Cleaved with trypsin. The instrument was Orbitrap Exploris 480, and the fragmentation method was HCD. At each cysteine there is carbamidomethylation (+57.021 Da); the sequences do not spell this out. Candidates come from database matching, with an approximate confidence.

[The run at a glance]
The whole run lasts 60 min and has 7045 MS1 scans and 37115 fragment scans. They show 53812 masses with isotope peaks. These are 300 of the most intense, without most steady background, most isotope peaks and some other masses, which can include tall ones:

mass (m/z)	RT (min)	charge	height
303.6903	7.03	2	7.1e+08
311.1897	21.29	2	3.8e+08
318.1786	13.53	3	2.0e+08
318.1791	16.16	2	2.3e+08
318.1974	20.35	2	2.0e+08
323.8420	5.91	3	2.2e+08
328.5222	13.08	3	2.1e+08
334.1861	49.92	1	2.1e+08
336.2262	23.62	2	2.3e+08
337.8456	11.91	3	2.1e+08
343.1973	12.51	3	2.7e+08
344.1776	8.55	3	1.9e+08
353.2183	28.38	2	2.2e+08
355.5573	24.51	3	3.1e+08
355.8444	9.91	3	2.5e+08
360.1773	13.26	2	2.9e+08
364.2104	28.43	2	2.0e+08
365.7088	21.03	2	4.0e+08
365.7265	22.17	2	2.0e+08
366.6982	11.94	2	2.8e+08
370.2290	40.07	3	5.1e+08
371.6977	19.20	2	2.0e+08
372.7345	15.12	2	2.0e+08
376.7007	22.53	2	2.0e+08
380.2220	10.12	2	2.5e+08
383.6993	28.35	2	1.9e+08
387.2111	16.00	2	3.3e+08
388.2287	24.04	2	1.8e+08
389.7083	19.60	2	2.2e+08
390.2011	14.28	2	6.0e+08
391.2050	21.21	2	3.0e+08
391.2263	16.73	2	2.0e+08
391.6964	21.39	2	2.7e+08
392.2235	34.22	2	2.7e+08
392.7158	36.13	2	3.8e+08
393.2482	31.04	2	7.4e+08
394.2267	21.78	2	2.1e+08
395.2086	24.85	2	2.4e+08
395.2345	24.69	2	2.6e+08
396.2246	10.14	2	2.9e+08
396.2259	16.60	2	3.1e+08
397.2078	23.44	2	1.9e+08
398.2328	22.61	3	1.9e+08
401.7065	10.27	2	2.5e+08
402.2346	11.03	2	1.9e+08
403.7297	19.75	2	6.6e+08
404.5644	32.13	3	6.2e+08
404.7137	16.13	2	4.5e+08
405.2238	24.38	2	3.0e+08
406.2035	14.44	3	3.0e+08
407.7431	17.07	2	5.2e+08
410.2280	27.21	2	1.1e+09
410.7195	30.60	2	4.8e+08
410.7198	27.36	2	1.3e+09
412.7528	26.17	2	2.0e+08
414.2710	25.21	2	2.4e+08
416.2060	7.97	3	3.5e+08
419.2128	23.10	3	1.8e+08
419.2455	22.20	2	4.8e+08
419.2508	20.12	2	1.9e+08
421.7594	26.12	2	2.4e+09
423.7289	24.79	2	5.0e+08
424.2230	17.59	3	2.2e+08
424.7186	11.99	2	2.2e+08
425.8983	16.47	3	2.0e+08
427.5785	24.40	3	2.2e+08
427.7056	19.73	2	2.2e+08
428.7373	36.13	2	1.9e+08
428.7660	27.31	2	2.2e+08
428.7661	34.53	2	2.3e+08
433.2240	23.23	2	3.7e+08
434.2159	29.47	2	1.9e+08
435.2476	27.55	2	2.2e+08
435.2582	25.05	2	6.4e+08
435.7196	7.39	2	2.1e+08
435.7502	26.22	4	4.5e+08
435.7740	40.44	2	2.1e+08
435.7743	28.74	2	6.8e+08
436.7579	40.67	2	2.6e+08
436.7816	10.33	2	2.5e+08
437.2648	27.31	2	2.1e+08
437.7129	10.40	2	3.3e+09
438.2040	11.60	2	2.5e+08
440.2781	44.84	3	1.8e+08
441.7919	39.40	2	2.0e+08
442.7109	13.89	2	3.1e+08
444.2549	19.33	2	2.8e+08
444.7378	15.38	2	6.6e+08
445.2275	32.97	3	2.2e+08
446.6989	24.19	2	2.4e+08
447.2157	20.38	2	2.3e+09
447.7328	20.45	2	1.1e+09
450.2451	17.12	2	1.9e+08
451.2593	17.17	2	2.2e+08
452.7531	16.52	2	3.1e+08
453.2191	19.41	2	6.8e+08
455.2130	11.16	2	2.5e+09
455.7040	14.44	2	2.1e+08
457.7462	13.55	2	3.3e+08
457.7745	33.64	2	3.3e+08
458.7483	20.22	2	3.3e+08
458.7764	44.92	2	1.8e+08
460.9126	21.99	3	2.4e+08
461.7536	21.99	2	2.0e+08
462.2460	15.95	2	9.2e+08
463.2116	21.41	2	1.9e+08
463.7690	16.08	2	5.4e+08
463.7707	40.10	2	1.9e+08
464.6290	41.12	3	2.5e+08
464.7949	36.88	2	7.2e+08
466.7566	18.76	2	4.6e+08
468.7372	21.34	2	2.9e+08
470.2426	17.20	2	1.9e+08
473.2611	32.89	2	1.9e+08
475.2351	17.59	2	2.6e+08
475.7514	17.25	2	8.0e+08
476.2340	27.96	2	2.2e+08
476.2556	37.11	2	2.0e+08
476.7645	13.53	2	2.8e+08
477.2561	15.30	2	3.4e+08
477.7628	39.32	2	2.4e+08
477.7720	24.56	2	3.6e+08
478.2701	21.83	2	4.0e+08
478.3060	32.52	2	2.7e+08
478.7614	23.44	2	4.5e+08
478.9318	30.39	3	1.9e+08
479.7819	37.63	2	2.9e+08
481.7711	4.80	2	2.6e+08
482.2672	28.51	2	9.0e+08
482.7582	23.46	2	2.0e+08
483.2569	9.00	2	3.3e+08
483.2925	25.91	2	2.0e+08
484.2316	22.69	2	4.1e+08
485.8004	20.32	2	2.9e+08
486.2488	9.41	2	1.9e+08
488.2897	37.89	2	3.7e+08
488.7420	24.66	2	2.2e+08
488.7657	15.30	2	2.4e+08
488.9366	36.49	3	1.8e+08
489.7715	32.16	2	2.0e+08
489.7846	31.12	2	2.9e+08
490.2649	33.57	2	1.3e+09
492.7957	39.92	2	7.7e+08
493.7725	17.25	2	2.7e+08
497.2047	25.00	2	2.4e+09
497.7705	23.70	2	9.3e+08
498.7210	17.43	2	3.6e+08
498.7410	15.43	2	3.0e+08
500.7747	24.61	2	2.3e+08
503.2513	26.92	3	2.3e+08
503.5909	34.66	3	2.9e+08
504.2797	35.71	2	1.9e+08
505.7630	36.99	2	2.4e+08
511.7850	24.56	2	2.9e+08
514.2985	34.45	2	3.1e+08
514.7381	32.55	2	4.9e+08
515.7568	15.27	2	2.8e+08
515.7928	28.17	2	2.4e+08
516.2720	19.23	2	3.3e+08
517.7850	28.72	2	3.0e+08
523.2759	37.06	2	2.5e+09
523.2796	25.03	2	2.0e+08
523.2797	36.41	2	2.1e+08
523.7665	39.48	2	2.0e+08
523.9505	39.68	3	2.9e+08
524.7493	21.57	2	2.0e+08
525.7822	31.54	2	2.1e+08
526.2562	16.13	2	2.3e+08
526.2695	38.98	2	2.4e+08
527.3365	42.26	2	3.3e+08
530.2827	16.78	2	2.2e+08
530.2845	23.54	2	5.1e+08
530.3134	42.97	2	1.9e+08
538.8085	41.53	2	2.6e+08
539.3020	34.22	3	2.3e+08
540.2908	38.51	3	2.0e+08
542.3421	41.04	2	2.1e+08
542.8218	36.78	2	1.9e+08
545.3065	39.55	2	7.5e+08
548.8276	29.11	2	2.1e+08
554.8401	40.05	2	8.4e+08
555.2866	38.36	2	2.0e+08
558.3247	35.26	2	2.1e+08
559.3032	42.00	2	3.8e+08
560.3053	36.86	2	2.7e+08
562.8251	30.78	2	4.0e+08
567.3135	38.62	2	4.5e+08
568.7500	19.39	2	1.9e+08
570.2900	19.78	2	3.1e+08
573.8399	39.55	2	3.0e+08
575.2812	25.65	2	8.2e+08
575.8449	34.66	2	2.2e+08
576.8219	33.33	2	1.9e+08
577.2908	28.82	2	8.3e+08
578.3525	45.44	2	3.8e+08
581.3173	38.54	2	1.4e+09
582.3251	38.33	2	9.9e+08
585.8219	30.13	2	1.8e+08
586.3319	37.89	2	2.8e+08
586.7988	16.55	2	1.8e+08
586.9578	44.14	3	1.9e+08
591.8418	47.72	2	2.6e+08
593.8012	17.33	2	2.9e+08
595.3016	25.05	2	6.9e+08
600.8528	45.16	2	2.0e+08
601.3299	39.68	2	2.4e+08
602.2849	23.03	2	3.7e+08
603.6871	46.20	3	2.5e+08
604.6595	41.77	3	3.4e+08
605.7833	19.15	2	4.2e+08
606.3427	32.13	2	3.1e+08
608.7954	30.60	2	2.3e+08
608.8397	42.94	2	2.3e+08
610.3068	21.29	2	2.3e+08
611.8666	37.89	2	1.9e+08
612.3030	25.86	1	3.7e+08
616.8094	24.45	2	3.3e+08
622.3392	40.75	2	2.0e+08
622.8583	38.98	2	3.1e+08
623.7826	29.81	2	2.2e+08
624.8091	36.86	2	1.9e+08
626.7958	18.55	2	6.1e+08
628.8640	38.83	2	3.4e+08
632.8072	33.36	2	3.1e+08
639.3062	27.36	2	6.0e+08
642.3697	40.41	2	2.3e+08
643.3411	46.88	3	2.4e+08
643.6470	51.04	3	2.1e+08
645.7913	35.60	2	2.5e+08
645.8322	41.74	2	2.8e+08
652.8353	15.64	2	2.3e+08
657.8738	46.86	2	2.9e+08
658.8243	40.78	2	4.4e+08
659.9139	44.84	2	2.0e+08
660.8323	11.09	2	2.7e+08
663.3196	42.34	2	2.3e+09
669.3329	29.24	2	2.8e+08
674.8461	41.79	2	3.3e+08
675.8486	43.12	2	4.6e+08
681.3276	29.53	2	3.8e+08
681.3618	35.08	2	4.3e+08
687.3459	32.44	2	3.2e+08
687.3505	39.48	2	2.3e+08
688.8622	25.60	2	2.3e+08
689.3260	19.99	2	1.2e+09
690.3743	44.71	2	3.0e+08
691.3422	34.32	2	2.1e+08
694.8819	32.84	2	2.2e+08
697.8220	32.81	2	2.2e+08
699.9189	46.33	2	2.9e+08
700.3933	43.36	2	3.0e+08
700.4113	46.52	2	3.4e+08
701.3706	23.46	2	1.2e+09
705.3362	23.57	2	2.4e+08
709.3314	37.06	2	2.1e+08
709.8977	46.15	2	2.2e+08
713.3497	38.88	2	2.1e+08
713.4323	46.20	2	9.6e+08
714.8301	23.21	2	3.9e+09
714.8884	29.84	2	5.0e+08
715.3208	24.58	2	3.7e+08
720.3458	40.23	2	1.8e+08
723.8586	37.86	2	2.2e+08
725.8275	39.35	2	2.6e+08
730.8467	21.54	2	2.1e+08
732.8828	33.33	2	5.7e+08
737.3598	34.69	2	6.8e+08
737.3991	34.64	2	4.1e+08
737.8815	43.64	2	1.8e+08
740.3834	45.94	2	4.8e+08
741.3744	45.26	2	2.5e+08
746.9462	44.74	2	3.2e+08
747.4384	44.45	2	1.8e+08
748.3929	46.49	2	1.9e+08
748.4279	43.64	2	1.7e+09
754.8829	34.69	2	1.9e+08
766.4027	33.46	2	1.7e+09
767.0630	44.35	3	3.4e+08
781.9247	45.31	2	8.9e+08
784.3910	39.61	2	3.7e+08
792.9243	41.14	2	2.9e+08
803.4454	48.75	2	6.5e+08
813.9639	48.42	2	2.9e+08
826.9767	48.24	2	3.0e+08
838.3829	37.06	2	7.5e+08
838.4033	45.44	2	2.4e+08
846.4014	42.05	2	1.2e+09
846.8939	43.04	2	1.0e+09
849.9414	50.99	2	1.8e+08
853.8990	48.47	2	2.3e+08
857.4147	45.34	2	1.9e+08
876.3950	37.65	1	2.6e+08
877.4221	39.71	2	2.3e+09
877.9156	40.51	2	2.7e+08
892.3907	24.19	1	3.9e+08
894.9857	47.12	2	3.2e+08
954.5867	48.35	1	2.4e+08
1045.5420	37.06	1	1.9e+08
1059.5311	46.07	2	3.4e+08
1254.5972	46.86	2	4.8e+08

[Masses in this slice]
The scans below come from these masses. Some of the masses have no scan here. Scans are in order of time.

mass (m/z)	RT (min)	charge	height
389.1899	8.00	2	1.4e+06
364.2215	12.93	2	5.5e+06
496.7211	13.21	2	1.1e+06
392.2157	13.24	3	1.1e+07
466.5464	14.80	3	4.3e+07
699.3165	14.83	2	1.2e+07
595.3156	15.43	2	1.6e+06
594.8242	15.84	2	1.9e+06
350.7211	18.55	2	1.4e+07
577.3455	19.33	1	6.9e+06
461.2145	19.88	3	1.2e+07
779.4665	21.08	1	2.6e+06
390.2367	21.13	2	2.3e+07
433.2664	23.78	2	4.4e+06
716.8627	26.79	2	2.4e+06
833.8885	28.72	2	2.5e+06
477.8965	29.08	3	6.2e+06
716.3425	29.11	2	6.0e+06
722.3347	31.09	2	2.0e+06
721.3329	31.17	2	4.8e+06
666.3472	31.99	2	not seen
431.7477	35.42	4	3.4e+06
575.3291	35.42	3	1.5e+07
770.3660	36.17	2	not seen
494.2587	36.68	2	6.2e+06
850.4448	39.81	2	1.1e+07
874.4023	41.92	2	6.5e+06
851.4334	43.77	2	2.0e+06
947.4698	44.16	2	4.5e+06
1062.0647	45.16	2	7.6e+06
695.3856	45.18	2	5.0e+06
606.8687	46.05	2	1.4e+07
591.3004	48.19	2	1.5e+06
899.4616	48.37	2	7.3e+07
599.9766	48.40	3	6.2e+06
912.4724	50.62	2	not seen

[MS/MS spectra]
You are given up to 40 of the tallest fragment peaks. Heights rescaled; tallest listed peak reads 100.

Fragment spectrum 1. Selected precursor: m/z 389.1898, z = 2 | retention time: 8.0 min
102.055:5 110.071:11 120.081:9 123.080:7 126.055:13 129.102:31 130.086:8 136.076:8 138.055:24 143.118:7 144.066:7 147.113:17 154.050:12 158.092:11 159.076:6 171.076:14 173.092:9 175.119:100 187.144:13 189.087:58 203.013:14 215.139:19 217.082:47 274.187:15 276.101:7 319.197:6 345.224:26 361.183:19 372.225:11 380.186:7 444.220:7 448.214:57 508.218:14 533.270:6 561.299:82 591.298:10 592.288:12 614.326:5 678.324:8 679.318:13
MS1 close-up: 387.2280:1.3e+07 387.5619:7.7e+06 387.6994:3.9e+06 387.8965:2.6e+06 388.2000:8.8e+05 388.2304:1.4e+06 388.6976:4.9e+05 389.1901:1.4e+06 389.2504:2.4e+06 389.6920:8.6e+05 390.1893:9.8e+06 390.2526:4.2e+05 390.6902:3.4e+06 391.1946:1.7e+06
Top hit: SELSADR
Estimated probability: 0.95
Alternative assignments: none found
Annotation:
175.119 → y1+
361.183 → y3+
448.214 → y4+
561.299 → y5+
217.082 → b2+
158.092 → y1-NH3+
189.087 → a2+
380.186 → p-H2O++
159.076 → int. SA
102.055 → imm E

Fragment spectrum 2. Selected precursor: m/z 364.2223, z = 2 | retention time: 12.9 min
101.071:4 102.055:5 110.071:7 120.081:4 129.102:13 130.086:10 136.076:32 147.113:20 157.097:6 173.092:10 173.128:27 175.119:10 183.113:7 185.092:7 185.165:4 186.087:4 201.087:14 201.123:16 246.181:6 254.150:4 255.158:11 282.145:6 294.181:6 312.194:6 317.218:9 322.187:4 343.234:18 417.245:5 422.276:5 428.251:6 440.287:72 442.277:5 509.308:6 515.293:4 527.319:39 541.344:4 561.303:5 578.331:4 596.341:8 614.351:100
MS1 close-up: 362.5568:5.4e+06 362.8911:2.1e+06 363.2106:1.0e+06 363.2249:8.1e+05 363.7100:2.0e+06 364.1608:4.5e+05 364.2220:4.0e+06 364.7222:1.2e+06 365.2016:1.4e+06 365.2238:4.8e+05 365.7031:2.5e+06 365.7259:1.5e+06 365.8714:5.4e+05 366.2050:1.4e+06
Top hit: ISSPPVK
Estimated probability: 0.99
Alternative assignments: none found
Annotation:
147.113 → y1+
246.181 → y2+
343.234 → y3+
440.287 → y4+
527.319 → y5+
614.351 → y6+
201.123 → b2+
129.102 → y1-H2O+
130.086 → y1-NH3+
422.276 → y4-H2O+
509.308 → y5-H2O+
255.158 → y5-H2O++
596.341 → y6-H2O+
183.113 → b2-H2O+
173.128 → a2+
157.097 → int. SP-CO
185.092 → int. SP
282.145 → int. SPP
294.181 → int. PPV

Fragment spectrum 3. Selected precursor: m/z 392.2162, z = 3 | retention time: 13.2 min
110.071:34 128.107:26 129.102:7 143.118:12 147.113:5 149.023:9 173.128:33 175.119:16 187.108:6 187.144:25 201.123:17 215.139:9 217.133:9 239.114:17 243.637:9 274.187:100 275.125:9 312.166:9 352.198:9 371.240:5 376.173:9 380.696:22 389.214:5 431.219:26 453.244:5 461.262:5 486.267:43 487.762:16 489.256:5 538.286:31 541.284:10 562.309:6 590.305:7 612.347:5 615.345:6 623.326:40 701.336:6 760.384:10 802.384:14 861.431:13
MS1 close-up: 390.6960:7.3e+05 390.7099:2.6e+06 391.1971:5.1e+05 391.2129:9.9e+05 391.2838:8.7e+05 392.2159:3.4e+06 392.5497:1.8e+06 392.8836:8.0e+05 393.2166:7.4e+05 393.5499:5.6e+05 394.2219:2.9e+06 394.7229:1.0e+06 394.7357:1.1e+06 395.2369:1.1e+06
Top hit: VTITHHPDVR
Estimated probability: 0.99
Alternative assignments: none found
Annotation:
175.119 → y1+
274.187 → y2+
389.214 → y3+
486.267 → y4+
243.637 → y4++
623.326 → y5+
312.166 → y5++
760.384 → y6+
380.696 → y6++
861.431 → y7+
431.219 → y7++
487.762 → y8++
538.286 → y9++
201.123 → b2+
173.128 → a2+
187.144 → int. TI-CO
215.139 → int. TI
239.114 → int. TH
275.125 → int. HH
352.198 → int. ITH
376.173 → int. THH
453.244 → int. TITH
489.256 → int. ITHH
110.071 → imm H

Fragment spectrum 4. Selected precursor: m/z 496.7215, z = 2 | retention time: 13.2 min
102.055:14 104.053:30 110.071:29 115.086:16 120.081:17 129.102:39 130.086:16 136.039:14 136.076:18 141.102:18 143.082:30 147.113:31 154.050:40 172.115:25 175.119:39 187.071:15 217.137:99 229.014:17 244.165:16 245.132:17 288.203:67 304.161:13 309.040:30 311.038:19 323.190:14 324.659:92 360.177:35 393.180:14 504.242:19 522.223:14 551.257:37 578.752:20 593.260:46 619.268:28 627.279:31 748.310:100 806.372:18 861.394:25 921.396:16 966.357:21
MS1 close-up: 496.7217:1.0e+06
Top hit: MIEDAEER
Estimated probability: 0.99
Alternative assignments: none found
Annotation:
175.119 → y1+
304.161 → y2+
504.242 → y4+
619.268 → y5+
748.310 → y6+
861.394 → y7+
245.132 → b2+
217.137 → a2+
102.055 → imm E
104.053 → imm M

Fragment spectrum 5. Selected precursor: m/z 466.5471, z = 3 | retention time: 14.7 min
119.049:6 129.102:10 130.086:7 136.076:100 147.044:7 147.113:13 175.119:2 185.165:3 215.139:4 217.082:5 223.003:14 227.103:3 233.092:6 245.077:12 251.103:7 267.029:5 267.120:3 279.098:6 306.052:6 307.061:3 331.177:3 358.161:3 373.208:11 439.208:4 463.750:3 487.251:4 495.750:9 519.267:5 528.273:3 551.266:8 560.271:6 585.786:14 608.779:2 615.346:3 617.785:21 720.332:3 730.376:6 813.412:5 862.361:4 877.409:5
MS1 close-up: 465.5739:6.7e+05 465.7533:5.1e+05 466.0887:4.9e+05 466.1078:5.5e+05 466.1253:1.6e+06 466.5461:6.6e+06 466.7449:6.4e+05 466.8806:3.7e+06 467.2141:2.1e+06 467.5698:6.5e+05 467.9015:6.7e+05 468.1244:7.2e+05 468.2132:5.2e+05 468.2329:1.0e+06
Top hit: YDELM(ox)DKNPEK
Estimated probability: 0.99
Alternative assignments: none found
Annotation:
147.113 → y1+
373.208 → y3+
487.251 → y4+
615.346 → y5+
730.376 → y6+
877.409 → y7+
439.208 → y7++
495.750 → y8++
560.271 → y9++
617.785 → y10++
279.098 → b2+
129.102 → y1-H2O+
130.086 → y1-NH3+
813.412 → y7-CH4SO+
463.750 → y8-CH4SO++
528.273 → y9-CH4SO++
551.266 → y9-H2O++
585.786 → y10-CH4SO++
608.779 → y10-H2O++
251.103 → a2+
217.082 → int. DE-CO
227.103 → int. PE
245.077 → int. DE
358.161 → int. DEL
136.076 → imm Y

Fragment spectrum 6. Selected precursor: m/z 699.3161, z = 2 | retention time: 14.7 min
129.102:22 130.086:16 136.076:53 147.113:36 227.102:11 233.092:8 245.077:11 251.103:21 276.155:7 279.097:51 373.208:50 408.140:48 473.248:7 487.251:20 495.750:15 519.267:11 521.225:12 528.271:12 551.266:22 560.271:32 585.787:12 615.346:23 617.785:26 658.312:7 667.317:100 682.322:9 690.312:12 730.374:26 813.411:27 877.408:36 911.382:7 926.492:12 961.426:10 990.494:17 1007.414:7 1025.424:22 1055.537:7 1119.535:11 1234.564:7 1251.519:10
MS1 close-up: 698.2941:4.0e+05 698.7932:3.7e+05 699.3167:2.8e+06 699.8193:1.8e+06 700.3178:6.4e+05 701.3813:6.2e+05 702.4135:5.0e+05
Same neutral mass as scan 5, at another charge and at about the same time. Shared peaks include scan 5's y3+, y4+, y5+, y6+, y7+, y8++, y9++ and y10++.
Top hit: YDELM(ox)DKNPEK
Estimated probability: 0.99
Alternative assignments: none found
Annotation:
147.113 → y1+
276.155 → y2+
373.208 → y3+
487.251 → y4+
615.346 → y5+
730.374 → y6+
877.408 → y7+
990.494 → y8+
495.750 → y8++
1119.535 → y9+
560.271 → y9++
1234.564 → y10+
617.785 → y10++
279.097 → b2+
408.140 → b3+
521.225 → b4+
911.382 → b7+
1025.424 → b8+
1251.519 → b10+
129.102 → y1-H2O+
130.086 → y1-NH3+
813.411 → y7-CH4SO+
926.492 → y8-CH4SO+
1055.537 → y9-CH4SO+
528.271 → y9-CH4SO++
551.266 → y9-H2O++
585.787 → y10-CH4SO++
961.426 → b8-CH4SO+
1007.414 → b8-H2O+
251.103 → a2+
667.317 → p-CH4SO++
690.312 → p-H2O++
227.102 → int. PE
245.077 → int. DE
136.076 → imm Y

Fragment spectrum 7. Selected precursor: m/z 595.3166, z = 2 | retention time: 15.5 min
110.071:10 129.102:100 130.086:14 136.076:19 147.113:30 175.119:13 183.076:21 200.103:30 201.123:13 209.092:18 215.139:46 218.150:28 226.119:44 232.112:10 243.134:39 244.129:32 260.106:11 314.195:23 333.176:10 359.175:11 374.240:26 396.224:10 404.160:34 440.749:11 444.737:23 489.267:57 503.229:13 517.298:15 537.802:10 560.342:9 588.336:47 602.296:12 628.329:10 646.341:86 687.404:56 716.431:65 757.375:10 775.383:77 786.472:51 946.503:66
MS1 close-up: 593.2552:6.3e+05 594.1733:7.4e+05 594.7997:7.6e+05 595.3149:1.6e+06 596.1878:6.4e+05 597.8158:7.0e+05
Top hit: DKCVVVN(deam)GVAK
Estimated probability: 0.99
Alternative assignments: none found
Annotation:
147.113 → y1+
218.150 → y2+
374.240 → y4+
489.267 → y5+
588.336 → y6+
687.404 → y7+
786.472 → y8+
946.503 → y9+
537.802 → y10++
244.129 → b2+
404.160 → b3+
503.229 → b4+
602.296 → b5+
129.102 → y1-H2O+
130.086 → y1-NH3+
201.123 → y2-NH3+
226.119 → b2-H2O+
232.112 → int. CV-CO
260.106 → int. CV
359.175 → int. CVV

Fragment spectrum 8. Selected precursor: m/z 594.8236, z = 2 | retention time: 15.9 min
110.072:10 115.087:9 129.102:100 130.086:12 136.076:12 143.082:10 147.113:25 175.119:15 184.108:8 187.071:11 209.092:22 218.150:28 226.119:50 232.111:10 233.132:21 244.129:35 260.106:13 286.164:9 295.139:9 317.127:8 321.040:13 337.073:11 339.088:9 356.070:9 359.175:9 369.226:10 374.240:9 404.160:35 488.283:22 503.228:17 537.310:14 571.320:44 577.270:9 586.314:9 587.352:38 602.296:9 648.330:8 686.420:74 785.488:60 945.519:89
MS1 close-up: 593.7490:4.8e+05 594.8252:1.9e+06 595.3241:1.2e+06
Compared with scan 7, this peptide measures about 0.99 Da lighter. The peaks in common include scan 7's b2+, b3+, b4+, b5+, y1+, y2+ and y4+. Shifted by that mass: that scan's y5+ to 488.283, y6+ to 587.352, y7+ to 686.420, y8+ to 785.488, y9+ to 945.519.
Top hit: DKCVVVNGVAK
Estimated probability: 0.99
Alternative assignments: none found
Annotation:
147.113 → y1+
218.150 → y2+
374.240 → y4+
488.283 → y5+
587.352 → y6+
686.420 → y7+
785.488 → y8+
945.519 → y9+
537.310 → y10++
244.129 → b2+
404.160 → b3+
503.228 → b4+
602.296 → b5+
129.102 → y1-H2O+
130.086 → y1-NH3+
226.119 → b2-H2O+
586.314 → p-NH3++
232.111 → int. CV-CO
260.106 → int. CV
359.175 → int. CVV

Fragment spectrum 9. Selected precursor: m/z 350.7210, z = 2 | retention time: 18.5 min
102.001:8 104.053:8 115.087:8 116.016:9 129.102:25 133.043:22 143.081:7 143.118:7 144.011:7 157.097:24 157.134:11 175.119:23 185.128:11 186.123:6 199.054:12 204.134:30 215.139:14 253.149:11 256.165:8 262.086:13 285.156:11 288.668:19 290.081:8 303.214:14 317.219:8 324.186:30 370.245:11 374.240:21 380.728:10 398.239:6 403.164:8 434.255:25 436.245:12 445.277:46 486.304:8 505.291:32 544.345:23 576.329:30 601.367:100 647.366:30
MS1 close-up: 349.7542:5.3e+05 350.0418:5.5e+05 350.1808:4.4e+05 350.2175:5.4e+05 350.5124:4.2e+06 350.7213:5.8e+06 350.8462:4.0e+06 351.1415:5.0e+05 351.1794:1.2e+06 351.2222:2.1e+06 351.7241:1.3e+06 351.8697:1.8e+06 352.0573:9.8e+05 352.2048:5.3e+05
Top hit: VGVAGIGK
Estimated probability: 0.99
Alternative assignments: none found
Annotation:
204.134 → y2+
317.219 → y3+
374.240 → y4+
445.277 → y5+
544.345 → y6+
601.367 → y7+
157.097 → b2+
256.165 → b3+
186.123 → y2-H2O+
129.102 → a2+
285.156 → int. GVAG
Another precursor seems to contribute: CELAAAMKR (3+, m/z 350.51): y1+ 175.119, b2+ 290.081, y2+ 303.214, b3+ 403.164, y3+ 434.255, y4+ 505.291, y5+ 576.329, y6+ 647.366

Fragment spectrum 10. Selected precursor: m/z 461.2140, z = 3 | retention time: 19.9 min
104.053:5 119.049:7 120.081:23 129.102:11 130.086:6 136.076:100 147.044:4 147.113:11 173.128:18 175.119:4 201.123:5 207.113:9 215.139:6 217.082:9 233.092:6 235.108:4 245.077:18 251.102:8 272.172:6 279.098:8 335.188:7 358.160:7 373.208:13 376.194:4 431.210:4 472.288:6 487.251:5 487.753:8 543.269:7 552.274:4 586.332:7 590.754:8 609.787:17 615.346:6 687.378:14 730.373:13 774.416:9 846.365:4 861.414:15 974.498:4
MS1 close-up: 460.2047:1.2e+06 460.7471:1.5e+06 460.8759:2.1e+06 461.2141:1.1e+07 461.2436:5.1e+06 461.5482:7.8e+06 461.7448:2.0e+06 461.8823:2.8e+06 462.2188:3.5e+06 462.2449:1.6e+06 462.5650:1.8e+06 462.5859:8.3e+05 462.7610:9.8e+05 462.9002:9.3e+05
Against scan 6, this peptide measures about 16.00 Da lighter. Recurring here: that scan's b2+, y1+, y3+, y4+, y5+ and y6+. Moved by the same mass, divided by the ion's charge: that scan's y7+ to 861.414, y8+ to 974.498, y8++ to 487.753, y9++ to 552.274, y10++ to 609.787.
Top hit: YDELMDKNPEK
Estimated probability: 0.99
Alternative assignments: none found
Annotation:
147.113 → y1+
373.208 → y3+
487.251 → y4+
615.346 → y5+
730.373 → y6+
861.414 → y7+
431.210 → y7++
974.498 → y8+
487.753 → y8++
552.274 → y9++
609.787 → y10++
279.098 → b2+
129.102 → y1-H2O+
130.086 → y1-NH3+
543.269 → y9-H2O++
251.102 → a2+
217.082 → int. DE-CO
245.077 → int. DE
358.160 → int. DEL
104.053 → imm M
136.076 → imm Y

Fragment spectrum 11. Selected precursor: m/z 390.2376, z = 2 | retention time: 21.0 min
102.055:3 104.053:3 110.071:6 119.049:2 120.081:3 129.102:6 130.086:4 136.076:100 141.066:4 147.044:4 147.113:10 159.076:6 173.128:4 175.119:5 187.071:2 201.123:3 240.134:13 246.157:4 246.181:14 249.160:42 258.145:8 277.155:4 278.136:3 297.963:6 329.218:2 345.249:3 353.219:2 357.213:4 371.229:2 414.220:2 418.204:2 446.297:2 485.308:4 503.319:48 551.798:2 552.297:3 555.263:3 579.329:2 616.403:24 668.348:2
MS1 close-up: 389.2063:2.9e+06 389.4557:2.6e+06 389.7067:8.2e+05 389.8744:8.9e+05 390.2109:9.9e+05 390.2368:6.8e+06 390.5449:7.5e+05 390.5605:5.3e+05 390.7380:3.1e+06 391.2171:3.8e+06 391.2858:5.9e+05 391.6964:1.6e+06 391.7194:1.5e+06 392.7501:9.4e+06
Top hit: YLGTVVK
Estimated probability: 0.99
Alternative assignments: none found
Annotation:
147.113 → y1+
246.181 → y2+
345.249 → y3+
446.297 → y4+
503.319 → y5+
616.403 → y6+
277.155 → b2+
129.102 → y1-H2O+
130.086 → y1-NH3+
485.308 → y5-H2O+
249.160 → a2+
141.066 → int. GT-H2O
159.076 → int. GT
173.128 → int. TV-CO
201.123 → int. TV
240.134 → int. GTV-H2O
258.145 → int. GTV
357.213 → int. GTVV
371.229 → int. LGTV
136.076 → imm Y

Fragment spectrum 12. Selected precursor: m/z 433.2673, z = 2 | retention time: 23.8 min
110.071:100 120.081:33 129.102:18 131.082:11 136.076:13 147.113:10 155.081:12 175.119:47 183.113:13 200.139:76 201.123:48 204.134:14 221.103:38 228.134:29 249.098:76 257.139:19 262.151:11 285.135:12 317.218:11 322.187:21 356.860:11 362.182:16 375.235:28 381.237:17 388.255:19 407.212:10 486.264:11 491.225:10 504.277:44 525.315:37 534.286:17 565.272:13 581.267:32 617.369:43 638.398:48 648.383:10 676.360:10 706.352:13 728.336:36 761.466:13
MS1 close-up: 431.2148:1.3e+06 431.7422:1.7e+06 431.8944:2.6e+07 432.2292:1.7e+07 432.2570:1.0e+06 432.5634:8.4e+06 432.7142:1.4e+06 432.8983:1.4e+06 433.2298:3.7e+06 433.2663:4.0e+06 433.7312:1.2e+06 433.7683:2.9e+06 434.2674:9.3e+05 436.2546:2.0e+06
Top hit: NLIHALGK
Estimated probability: 0.99
Alternative assignments: none found
Annotation:
147.113 → y1+
204.134 → y2+
317.218 → y3+
388.255 → y4+
525.315 → y5+
638.398 → y6+
228.134 → b2+
129.102 → y1-H2O+
200.139 → a2+
322.187 → int. IHA
110.071 → imm H

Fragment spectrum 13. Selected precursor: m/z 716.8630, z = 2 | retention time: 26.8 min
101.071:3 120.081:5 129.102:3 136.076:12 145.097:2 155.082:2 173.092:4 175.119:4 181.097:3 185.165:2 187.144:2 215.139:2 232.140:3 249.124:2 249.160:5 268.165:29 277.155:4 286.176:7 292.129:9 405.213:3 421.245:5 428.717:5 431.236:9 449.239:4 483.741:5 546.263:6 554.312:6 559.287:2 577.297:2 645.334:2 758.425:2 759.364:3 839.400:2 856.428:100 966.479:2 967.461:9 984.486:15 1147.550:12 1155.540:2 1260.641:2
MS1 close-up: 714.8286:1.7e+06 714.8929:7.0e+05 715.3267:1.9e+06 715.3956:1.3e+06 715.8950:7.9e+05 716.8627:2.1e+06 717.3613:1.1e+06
Top hit: ATLYQPNVDAQGR
Estimated probability: 0.99
Alternative assignments: none found
Annotation:
175.119 → y1+
232.140 → y2+
431.236 → y4+
546.263 → y5+
645.334 → y6+
856.428 → y8+
428.717 → y8++
984.486 → y9+
1147.550 → y10+
1260.641 → y11+
173.092 → b2+
286.176 → b3+
449.239 → b4+
577.297 → b5+
839.400 → y8-NH3+
966.479 → y9-H2O+
967.461 → y9-NH3+
483.741 → y9-H2O++
155.082 → b2-H2O+
268.165 → b3-H2O+
559.287 → b5-H2O+
145.097 → a2+
421.245 → a4+
187.144 → int. TL-CO
215.139 → int. TL
249.160 → int. LY-CO
277.155 → int. LY
292.129 → int. YQ
405.213 → int. LYQ
101.071 → imm Q
136.076 → imm Y

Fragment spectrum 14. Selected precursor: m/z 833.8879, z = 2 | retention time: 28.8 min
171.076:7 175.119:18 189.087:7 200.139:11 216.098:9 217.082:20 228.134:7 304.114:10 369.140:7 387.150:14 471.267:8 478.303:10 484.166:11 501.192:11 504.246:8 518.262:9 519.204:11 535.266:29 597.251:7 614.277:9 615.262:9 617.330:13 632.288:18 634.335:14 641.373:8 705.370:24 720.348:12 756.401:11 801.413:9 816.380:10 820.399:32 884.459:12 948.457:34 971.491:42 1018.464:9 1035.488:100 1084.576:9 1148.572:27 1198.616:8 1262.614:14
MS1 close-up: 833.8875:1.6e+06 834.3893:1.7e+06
Top hit: TDSTNLSQDAVNM(ox)VR
Estimated probability: 0.99
Alternative assignments: none found
Annotation:
175.119 → y1+
535.266 → y4+
634.335 → y5+
705.370 → y6+
820.399 → y7+
948.457 → y8+
1035.488 → y9+
1148.572 → y10+
1262.614 → y11+
217.082 → b2+
304.114 → b3+
519.204 → b5+
632.288 → b6+
471.267 → y4-CH4SO+
641.373 → y6-CH4SO+
756.401 → y7-CH4SO+
884.459 → y8-CH4SO+
971.491 → y9-CH4SO+
1018.464 → y9-NH3+
1084.576 → y10-CH4SO+
1198.616 → y11-CH4SO+
387.150 → b4-H2O+
501.192 → b5-H2O+
614.277 → b6-H2O+
615.262 → b6-NH3+
189.087 → a2+
200.139 → int. NL-CO
216.098 → int. TN
228.134 → int. NL

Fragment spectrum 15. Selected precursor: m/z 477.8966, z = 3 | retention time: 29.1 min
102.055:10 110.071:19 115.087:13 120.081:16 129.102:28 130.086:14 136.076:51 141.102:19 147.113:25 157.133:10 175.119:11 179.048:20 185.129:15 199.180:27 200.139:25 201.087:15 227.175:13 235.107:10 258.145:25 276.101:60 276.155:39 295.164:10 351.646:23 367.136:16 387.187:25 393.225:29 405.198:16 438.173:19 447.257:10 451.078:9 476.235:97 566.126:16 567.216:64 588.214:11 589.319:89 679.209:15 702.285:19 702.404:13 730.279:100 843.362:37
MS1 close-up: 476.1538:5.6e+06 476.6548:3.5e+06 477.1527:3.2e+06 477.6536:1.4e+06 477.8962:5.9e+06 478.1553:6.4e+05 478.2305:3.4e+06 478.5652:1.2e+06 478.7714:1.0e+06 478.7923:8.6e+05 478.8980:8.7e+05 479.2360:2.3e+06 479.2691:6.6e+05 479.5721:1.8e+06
Top hit: DGGHAEYLLAEEK
Estimated probability: 0.99
Alternative assignments: none found
Annotation:
147.113 → y1+
276.155 → y2+
405.198 → y3+
476.235 → y4+
589.319 → y5+
295.164 → y5++
702.404 → y6+
367.136 → b4+
438.173 → b5+
567.216 → b6+
730.279 → b7+
843.362 → b8+
129.102 → y1-H2O+
130.086 → y1-NH3+
258.145 → y2-H2O+
387.187 → y3-H2O+
702.285 → a7+
157.133 → int. LA-CO
185.129 → int. LA
199.180 → int. LL-CO
201.087 → int. AE
227.175 → int. LL
102.055 → imm E
110.071 → imm H
136.076 → imm Y

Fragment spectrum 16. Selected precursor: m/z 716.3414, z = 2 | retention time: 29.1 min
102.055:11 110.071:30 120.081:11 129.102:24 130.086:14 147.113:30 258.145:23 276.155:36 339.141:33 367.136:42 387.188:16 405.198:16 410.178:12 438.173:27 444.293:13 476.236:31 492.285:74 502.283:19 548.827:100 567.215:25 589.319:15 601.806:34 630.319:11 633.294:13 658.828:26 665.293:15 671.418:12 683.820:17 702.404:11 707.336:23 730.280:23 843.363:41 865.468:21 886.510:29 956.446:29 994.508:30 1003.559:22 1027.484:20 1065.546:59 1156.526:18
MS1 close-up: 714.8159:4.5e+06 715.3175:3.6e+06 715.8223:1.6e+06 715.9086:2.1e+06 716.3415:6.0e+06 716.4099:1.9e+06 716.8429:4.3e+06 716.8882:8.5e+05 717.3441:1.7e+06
The same neutral mass as scan 15, in a different charge state and at about the same time. Recurring here: that scan's b7+, b8+, y1+, y2+, y3+, y4+, y5+ and y6+.
Top hit: DGGHAEYLLAEEK
Estimated probability: 0.99
Alternative assignments: none found
Annotation:
147.113 → y1+
276.155 → y2+
405.198 → y3+
476.236 → y4+
589.319 → y5+
702.404 → y6+
865.468 → y7+
994.508 → y8+
1065.546 → y9+
601.806 → y10++
630.319 → y11++
658.828 → y12++
367.136 → b4+
438.173 → b5+
567.215 → b6+
730.280 → b7+
843.363 → b8+
956.446 → b9+
1027.484 → b10+
1156.526 → b11+
129.102 → y1-H2O+
130.086 → y1-NH3+
258.145 → y2-H2O+
387.188 → y3-H2O+
339.141 → a4+
410.178 → a5+
707.336 → p-H2O++
102.055 → imm E
110.071 → imm H

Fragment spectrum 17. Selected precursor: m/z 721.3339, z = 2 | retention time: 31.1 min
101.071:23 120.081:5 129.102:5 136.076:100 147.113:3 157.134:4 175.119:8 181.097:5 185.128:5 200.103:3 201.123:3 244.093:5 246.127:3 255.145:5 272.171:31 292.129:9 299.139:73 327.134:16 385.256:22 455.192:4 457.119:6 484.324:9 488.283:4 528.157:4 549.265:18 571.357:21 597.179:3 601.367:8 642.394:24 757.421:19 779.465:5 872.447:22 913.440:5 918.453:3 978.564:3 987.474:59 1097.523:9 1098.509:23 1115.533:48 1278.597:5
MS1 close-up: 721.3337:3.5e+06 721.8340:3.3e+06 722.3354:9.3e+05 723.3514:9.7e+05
Top hit: YYQDDDASVLPR
Estimated probability: 0.99
Alternative assignments: none found
Annotation:
175.119 → y1+
272.171 → y2+
385.256 → y3+
484.324 → y4+
571.357 → y5+
642.394 → y6+
757.421 → y7+
872.447 → y8+
987.474 → y9+
1115.533 → y10+
1278.597 → y11+
327.134 → b2+
455.192 → b3+
255.145 → y2-NH3+
1097.523 → y10-H2O+
1098.509 → y10-NH3+
549.265 → y10-H2O++
299.139 → a2+
244.093 → int. QD
292.129 → int. YQ
101.071 → imm Q
136.076 → imm Y

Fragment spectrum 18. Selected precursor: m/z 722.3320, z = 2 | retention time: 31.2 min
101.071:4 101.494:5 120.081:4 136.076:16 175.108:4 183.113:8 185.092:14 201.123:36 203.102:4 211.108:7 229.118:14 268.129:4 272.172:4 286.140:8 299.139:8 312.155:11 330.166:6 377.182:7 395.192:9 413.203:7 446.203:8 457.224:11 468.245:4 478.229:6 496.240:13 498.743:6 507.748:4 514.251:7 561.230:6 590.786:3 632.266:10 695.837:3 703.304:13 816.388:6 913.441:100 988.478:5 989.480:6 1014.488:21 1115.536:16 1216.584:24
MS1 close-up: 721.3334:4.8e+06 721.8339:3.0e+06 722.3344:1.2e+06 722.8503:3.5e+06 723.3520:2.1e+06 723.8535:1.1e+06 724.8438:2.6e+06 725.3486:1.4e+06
Top hit: YYQDDDASVLPR with an M+2 precursor
Estimated probability: 0.30
Alternative assignments: anything else (confidence 0.70)
Annotation:
272.172 → y2+
1115.536 → y10+
299.139 → a2+
101.071 → imm Q
136.076 → imm Y

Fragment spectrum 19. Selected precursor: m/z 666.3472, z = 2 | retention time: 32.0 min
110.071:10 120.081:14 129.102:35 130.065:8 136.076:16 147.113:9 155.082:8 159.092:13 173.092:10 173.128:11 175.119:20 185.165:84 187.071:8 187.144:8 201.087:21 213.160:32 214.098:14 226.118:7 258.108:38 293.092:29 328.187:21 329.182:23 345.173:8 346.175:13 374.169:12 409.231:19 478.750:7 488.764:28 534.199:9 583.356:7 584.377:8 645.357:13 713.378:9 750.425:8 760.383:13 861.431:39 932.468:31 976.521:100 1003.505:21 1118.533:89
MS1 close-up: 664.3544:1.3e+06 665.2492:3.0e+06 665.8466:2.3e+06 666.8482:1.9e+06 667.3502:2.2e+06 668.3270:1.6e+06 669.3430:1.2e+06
Top hit: LVDAATDEELVR with an M+1 precursor
Estimated probability: 0.99
Alternative assignments: none found
Annotation:
175.119 → y1+
645.357 → y5+
760.383 → y6+
861.431 → y7+
932.468 → y8+
1003.505 → y9+
1118.533 → y10+
213.160 → b2+
328.187 → b3+
185.165 → a2+
155.082 → int. AT-H2O
173.092 → int. AT
187.071 → int. DA
258.108 → int. DAA

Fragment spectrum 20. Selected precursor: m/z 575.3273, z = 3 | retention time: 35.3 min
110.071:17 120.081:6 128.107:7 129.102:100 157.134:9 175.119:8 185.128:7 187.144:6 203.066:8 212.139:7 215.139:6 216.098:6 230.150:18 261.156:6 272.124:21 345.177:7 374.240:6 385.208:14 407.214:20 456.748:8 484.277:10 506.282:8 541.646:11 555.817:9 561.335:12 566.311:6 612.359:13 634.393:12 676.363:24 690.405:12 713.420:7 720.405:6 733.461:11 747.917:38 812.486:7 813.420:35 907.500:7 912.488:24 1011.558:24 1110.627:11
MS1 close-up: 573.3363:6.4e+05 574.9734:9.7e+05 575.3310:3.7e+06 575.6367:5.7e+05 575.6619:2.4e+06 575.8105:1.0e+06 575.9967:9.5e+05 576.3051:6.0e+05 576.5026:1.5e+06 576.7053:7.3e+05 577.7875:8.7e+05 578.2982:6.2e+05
Top hit: TKDGVLVVVHDTTLAR
Estimated probability: 0.99
Alternative assignments: none found
Annotation:
175.119 → y1+
561.335 → y5+
676.363 → y6+
813.420 → y7+
407.214 → y7++
912.488 → y8+
456.748 → y8++
1011.558 → y9+
506.282 → y9++
1110.627 → y10+
555.817 → y10++
612.359 → y11++
690.405 → y13++
747.917 → y14++
541.646 → y15+++
230.150 → b2+
345.177 → b3+
713.420 → b7+
812.486 → b8+
212.139 → b2-H2O+
157.134 → int. LA-CO
185.128 → int. LA
187.144 → int. TL-CO
215.139 → int. TL
272.124 → int. DGV
385.208 → int. DGVL
110.071 → imm H

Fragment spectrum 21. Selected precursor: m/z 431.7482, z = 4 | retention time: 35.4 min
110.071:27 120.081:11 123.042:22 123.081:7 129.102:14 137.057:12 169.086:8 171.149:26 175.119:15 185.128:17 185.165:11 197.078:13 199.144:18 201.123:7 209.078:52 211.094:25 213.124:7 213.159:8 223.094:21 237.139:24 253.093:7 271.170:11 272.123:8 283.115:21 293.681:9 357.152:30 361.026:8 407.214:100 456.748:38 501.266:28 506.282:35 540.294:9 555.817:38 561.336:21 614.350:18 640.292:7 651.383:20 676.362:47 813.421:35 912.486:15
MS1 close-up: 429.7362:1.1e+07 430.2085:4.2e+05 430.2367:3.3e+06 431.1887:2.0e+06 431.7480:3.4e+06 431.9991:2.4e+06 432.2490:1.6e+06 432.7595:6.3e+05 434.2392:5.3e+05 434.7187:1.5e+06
The same neutral mass as scan 20, at another charge and at about the same time. Shared peaks include scan 20's y5+, y6+, y7+, y7++, y8+, y8++, y9++ and y10++.
Top hit: TKDGVLVVVHDTTLAR
Estimated probability: 0.99
Alternative assignments: none found
Annotation:
175.119 → y1+
561.336 → y5+
676.362 → y6+
813.421 → y7+
407.214 → y7++
912.486 → y8+
456.748 → y8++
506.282 → y9++
555.817 → y10++
501.266 → b5+
614.350 → b6+
213.124 → b2-NH3+
171.149 → int. VV-CO
185.128 → int. LA
185.165 → int. VL-CO
199.144 → int. VV
213.159 → int. VL
253.093 → int. HD
272.123 → int. DGV
110.071 → imm H

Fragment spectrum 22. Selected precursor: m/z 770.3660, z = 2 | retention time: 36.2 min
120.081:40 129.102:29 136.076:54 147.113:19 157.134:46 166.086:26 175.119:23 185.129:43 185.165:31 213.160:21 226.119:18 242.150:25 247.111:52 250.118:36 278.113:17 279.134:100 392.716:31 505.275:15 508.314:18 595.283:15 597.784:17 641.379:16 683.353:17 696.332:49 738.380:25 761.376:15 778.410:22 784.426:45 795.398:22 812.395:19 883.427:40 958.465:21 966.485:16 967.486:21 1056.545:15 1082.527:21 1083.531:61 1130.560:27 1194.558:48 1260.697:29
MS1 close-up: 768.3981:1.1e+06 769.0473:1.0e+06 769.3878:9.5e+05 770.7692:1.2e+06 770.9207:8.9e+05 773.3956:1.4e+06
Top hit: VM(ox)VPSASQFTPM(ox)GR
Estimated probability: 0.60
Alternative assignments: anything else (confidence 0.40)
Annotation:
175.119 → y1+
1194.558 → y11+
597.784 → y11++
247.111 → b2+
1130.560 → y11-CH4SO+
761.376 → p-H2O++
120.081 → imm F

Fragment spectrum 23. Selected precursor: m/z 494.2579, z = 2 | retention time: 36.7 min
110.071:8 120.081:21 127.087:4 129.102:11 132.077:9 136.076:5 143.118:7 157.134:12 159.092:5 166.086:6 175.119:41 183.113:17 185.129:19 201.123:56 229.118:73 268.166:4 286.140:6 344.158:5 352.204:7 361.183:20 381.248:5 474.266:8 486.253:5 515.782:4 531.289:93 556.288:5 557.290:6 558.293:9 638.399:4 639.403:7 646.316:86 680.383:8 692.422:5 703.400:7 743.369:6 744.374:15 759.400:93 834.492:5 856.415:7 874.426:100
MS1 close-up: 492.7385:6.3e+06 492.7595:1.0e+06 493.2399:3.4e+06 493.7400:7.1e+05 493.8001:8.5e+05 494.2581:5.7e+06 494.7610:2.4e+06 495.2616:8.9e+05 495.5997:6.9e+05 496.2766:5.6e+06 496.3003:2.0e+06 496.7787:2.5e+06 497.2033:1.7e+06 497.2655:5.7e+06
Top hit: IDLDGLADR
Estimated probability: 0.99
Alternative assignments: none found
Annotation:
175.119 → y1+
361.183 → y3+
474.266 → y4+
531.289 → y5+
646.316 → y6+
759.400 → y7+
874.426 → y8+
229.118 → b2+
344.158 → y3-NH3+
856.415 → y8-H2O+
201.123 → a2+
157.134 → int. LA-CO
185.129 → int. LA
286.140 → int. LDG

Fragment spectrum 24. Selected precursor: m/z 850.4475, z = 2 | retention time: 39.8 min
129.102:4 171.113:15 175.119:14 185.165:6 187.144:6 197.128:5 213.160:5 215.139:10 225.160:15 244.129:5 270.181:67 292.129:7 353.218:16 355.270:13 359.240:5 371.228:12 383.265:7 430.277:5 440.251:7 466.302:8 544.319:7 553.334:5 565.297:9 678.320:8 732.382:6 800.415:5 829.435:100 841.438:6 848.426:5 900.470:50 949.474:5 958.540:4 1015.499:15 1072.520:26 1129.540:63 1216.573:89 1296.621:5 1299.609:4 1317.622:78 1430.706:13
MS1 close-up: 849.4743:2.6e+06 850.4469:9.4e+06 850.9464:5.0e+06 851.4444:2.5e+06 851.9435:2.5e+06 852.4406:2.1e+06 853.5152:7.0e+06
Top hit: IGVLTSGGDAPGMNAAIR
Estimated probability: 0.90
Alternative assignments: none found
Annotation:
175.119 → y1+
359.240 → y3+
430.277 → y4+
544.319 → y5+
732.382 → y7+
829.435 → y8+
900.470 → y9+
1015.499 → y10+
1072.520 → y11+
1129.540 → y12+
1216.573 → y13+
1317.622 → y14+
1430.706 → y15+
171.113 → b2+
270.181 → b3+
383.265 → b4+
800.415 → b9+
1299.609 → y14-H2O+
466.302 → b5-H2O+
553.334 → b6-H2O+
355.270 → a4+
841.438 → p-H2O++
185.165 → int. VL-CO
187.144 → int. LT-CO
197.128 → int. LT-H2O
213.160 → int. VL
215.139 → int. LT
371.228 → int. GVLT

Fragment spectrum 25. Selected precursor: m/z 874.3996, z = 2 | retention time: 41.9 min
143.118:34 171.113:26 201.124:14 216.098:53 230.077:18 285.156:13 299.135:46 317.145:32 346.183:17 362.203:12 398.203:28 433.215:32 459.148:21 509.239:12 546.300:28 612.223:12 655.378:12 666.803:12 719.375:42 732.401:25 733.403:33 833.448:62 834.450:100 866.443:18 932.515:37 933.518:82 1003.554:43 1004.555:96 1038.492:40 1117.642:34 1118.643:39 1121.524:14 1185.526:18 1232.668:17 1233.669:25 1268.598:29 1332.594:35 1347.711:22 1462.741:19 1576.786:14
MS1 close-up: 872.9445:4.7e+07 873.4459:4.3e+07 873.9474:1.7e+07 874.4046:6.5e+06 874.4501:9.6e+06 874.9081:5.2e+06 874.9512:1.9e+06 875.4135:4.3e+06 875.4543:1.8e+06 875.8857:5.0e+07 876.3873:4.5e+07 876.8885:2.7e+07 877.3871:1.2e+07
Top hit: SQTVFM(ox)GDFPLM(ox)TNK
Estimated probability: 0.90
Alternative assignments: none found
Annotation:
362.203 → y3+
509.239 → y4+
719.375 → y6+
866.443 → y7+
1038.492 → y9+
1185.526 → y10+
1332.594 → y11+
666.803 → y11++
216.098 → b2+
317.145 → b3+
655.378 → y6-CH4SO+
1121.524 → y10-CH4SO+
1268.598 → y11-CH4SO+
299.135 → b3-H2O+
398.203 → b4-H2O+

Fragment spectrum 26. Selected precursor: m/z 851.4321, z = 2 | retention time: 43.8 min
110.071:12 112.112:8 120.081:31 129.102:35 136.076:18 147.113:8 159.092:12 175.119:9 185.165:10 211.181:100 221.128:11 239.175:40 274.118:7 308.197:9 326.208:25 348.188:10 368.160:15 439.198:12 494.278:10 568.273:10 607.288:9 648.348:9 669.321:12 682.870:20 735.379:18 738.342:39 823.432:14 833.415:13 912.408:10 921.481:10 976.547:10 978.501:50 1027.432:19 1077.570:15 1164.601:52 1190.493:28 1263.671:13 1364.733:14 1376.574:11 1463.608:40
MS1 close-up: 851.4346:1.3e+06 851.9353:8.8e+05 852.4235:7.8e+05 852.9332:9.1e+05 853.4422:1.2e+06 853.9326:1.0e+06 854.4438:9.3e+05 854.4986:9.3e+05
Top hit: YGFAVSVGSVSPYGGVR
Estimated probability: 0.99
Alternative assignments: none found
Annotation:
175.119 → y1+
648.348 → y6+
735.379 → y7+
921.481 → y9+
978.501 → y10+
1077.570 → y11+
1164.601 → y12+
1263.671 → y13+
368.160 → b3+
439.198 → b4+
607.288 → b6-H2O+
120.081 → imm F
136.076 → imm Y

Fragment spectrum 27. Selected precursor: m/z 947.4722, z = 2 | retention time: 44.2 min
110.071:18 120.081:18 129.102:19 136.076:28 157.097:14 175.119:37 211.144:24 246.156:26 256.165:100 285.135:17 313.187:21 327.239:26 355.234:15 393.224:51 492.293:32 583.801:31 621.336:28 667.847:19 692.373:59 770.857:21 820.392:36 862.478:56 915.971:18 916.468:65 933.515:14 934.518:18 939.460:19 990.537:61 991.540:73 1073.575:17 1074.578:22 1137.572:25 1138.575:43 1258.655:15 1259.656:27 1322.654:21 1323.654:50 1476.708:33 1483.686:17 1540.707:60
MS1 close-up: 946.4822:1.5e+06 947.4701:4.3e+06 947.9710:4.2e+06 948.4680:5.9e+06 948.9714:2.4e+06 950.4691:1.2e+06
Top hit: VGVVGCGQM(ox)GAGIAEVFAR
Estimated probability: 0.99
Alternative assignments: none found
Annotation:
175.119 → y1+
246.156 → y2+
393.224 → y3+
492.293 → y4+
621.336 → y5+
692.373 → y6+
862.478 → y8+
933.515 → y9+
990.537 → y10+
1137.572 → y11+
1322.654 → y13+
157.097 → b2+
256.165 → b3+
355.234 → b4+
1073.575 → y11-CH4SO+
1258.655 → y13-CH4SO+
129.102 → a2+
327.239 → a4+
313.187 → int. GVVG
120.081 → imm F
991.540 → y10+ M+1
1074.578 → y11-CH4SO+ M+1

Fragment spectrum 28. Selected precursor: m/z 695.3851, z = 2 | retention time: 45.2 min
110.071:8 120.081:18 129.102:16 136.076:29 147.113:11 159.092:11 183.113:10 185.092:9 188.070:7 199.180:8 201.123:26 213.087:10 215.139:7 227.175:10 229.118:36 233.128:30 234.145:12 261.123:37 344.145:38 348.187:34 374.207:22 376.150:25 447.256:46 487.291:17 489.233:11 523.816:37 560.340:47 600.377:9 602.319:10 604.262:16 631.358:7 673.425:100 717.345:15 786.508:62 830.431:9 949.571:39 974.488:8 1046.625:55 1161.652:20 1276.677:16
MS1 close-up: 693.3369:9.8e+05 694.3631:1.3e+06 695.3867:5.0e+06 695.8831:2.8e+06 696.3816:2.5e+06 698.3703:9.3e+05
Top hit: LDDPYILIVNSK
Estimated probability: 0.99
Alternative assignments: none found
Annotation:
147.113 → y1+
234.145 → y2+
348.187 → y3+
447.256 → y4+
560.340 → y5+
673.425 → y6+
786.508 → y7+
949.571 → y8+
1046.625 → y9+
523.816 → y9++
1161.652 → y10+
1276.677 → y11+
229.118 → b2+
344.145 → b3+
604.262 → b5+
717.345 → b6+
830.431 → b7+
129.102 → y1-H2O+
201.123 → a2+
185.092 → int. DP-CO
199.180 → int. IL-CO
213.087 → int. DP
227.175 → int. IL
233.128 → int. PY-CO
261.123 → int. PY
374.207 → int. PYI
376.150 → int. DPY
487.291 → int. PYIL
489.233 → int. DPYI
600.377 → int. PYILI
136.076 → imm Y

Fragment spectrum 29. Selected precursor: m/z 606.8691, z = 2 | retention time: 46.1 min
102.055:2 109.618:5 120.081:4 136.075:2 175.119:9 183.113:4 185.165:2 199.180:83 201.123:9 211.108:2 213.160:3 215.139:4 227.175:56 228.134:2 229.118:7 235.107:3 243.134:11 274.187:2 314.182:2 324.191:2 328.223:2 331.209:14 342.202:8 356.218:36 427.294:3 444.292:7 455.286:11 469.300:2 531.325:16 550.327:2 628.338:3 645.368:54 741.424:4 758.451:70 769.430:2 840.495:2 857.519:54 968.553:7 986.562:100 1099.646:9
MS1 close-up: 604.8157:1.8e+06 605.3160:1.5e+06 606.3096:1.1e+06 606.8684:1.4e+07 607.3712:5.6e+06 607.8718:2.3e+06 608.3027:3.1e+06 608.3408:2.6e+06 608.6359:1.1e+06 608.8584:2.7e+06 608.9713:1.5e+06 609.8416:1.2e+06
Top hit: LLEVLNSIGVR
Estimated probability: 0.99
Alternative assignments: none found
Annotation:
175.119 → y1+
274.187 → y2+
331.209 → y3+
444.292 → y4+
531.325 → y5+
645.368 → y6+
758.451 → y7+
857.519 → y8+
986.562 → y9+
1099.646 → y10+
550.327 → y10++
227.175 → b2+
356.218 → b3+
455.286 → b4+
314.182 → y3-NH3+
628.338 → y6-NH3+
741.424 → y7-NH3+
840.495 → y8-NH3+
968.553 → y9-H2O+
199.180 → a2+
328.223 → a3+
427.294 → a4+
183.113 → int. SI-H2O
185.165 → int. VL-CO
201.123 → int. SI
211.108 → int. EV-H2O
213.160 → int. VL
215.139 → int. LE-CO
228.134 → int. LN
229.118 → int. EV
243.134 → int. LE
324.191 → int. LEV-H2O
342.202 → int. LEV
102.055 → imm E

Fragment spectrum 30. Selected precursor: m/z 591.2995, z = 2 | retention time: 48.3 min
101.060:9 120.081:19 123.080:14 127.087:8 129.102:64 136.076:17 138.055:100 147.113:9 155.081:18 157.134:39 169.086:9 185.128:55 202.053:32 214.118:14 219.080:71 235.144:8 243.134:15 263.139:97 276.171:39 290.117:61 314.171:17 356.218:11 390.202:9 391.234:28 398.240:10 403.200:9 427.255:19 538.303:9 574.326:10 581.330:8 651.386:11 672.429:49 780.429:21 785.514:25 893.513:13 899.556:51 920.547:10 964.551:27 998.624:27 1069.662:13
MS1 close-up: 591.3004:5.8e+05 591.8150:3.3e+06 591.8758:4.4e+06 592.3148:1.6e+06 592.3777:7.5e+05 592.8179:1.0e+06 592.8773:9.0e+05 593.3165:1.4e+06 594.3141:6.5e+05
Top hit: no confident match
Several fragments fit a peptide of similar m/z: LAVNIGLEILK (2+, m/z 591.88): y1+ 147.113, b2+ 185.128, b4+ 398.240, y6+ 672.429, y7+ 785.514, y8+ 899.556, y9+ 998.624, y10+ 1069.662

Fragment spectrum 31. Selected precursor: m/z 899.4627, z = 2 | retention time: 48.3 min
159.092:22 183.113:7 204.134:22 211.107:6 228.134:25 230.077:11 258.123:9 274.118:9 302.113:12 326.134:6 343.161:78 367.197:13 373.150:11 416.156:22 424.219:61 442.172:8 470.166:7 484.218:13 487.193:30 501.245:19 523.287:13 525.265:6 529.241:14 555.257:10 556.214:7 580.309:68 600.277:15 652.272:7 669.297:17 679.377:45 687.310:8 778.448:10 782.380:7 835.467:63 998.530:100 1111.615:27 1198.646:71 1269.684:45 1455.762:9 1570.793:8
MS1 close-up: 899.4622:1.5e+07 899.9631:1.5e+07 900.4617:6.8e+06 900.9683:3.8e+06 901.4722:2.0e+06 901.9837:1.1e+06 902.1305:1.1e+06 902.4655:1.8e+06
Top hit: INDWASIYGVVGVGYGK
Estimated probability: 0.99
Alternative assignments: none found
Annotation:
204.134 → y2+
367.197 → y3+
424.219 → y4+
523.287 → y5+
580.309 → y6+
679.377 → y7+
778.448 → y8+
835.467 → y9+
998.530 → y10+
1111.615 → y11+
1198.646 → y12+
1269.684 → y13+
1455.762 → y14+
1570.793 → y15+
228.134 → b2+
343.161 → b3+
529.241 → b4+
600.277 → b5+
687.310 → b6+
211.107 → b2-NH3+
326.134 → b3-NH3+
669.297 → b6-H2O+
782.380 → b7-H2O+
501.245 → a4+
230.077 → int. ND
258.123 → int. WA
274.118 → int. DW-CO
302.113 → int. DW
373.150 → int. DWA
416.156 → int. NDW
487.193 → int. NDWA
159.092 → imm W

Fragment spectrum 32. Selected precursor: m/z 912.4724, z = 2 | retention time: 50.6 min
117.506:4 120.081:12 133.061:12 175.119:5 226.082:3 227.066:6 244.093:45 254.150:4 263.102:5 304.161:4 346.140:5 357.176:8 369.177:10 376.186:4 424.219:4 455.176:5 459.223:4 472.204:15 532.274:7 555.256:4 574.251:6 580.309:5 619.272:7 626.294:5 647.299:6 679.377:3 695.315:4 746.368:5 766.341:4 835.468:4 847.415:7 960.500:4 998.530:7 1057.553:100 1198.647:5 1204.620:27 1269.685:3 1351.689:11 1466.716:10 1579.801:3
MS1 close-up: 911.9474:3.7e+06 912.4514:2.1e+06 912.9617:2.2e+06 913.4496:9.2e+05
Top hit: (+26)-INDWASIYGVVGVGYGK
Estimated probability: 0.30
Alternative assignments: (+26)-LNDWASIYGVVGVGYGK (confidence 0.10); anything else (confidence 0.60)
I/L variants: identical fragment masses.
Annotation, assuming the first:
424.219 → y4+
580.309 → y6+
679.377 → y7+
835.468 → y9+
998.530 → y10+
1198.647 → y12+
1269.685 → y13+
254.150 → b2+
369.177 → b3+
555.256 → b4+
626.294 → b5+
695.315 → b6-H2O+

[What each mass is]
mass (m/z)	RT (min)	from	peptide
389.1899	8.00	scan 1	SELSADR
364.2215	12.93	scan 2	ISSPPVK
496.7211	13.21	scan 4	MIEDAEER
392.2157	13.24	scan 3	VTITHHPDVR
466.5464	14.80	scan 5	YDELM(ox)DKNPEK
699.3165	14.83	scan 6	YDELM(ox)DKNPEK
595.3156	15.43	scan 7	DKCVVVN(deam)GVAK
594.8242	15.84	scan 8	DKCVVVNGVAK
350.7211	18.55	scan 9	VGVAGIGK
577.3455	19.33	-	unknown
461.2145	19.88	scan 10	YDELMDKNPEK
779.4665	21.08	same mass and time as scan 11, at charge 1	YLGTVVK
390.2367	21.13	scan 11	YLGTVVK
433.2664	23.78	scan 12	NLIHALGK
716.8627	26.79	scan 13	ATLYQPNVDAQGR
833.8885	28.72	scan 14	TDSTNLSQDAVNM(ox)VR
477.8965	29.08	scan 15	DGGHAEYLLAEEK
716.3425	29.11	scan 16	DGGHAEYLLAEEK
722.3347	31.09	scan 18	YYQDDDASVLPR with an M+2 precursor (only a guess)
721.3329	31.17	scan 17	YYQDDDASVLPR
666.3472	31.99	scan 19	LVDAATDEELVR with an M+1 precursor
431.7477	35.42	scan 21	TKDGVLVVVHDTTLAR
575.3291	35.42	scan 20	TKDGVLVVVHDTTLAR
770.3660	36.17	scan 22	VM(ox)VPSASQFTPM(ox)GR (uncertain)
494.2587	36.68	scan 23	IDLDGLADR
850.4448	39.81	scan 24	IGVLTSGGDAPGMNAAIR
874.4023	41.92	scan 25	SQTVFM(ox)GDFPLM(ox)TNK
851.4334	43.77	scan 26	YGFAVSVGSVSPYGGVR
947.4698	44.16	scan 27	VGVVGCGQM(ox)GAGIAEVFAR
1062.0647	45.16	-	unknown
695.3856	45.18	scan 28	LDDPYILIVNSK
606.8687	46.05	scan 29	LLEVLNSIGVR
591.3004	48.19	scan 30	unknown
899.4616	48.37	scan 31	INDWASIYGVVGVGYGK
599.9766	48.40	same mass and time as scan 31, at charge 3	INDWASIYGVVGVGYGK
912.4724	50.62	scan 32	(+26)-INDWASIYGVVGVGYGK (only a guess)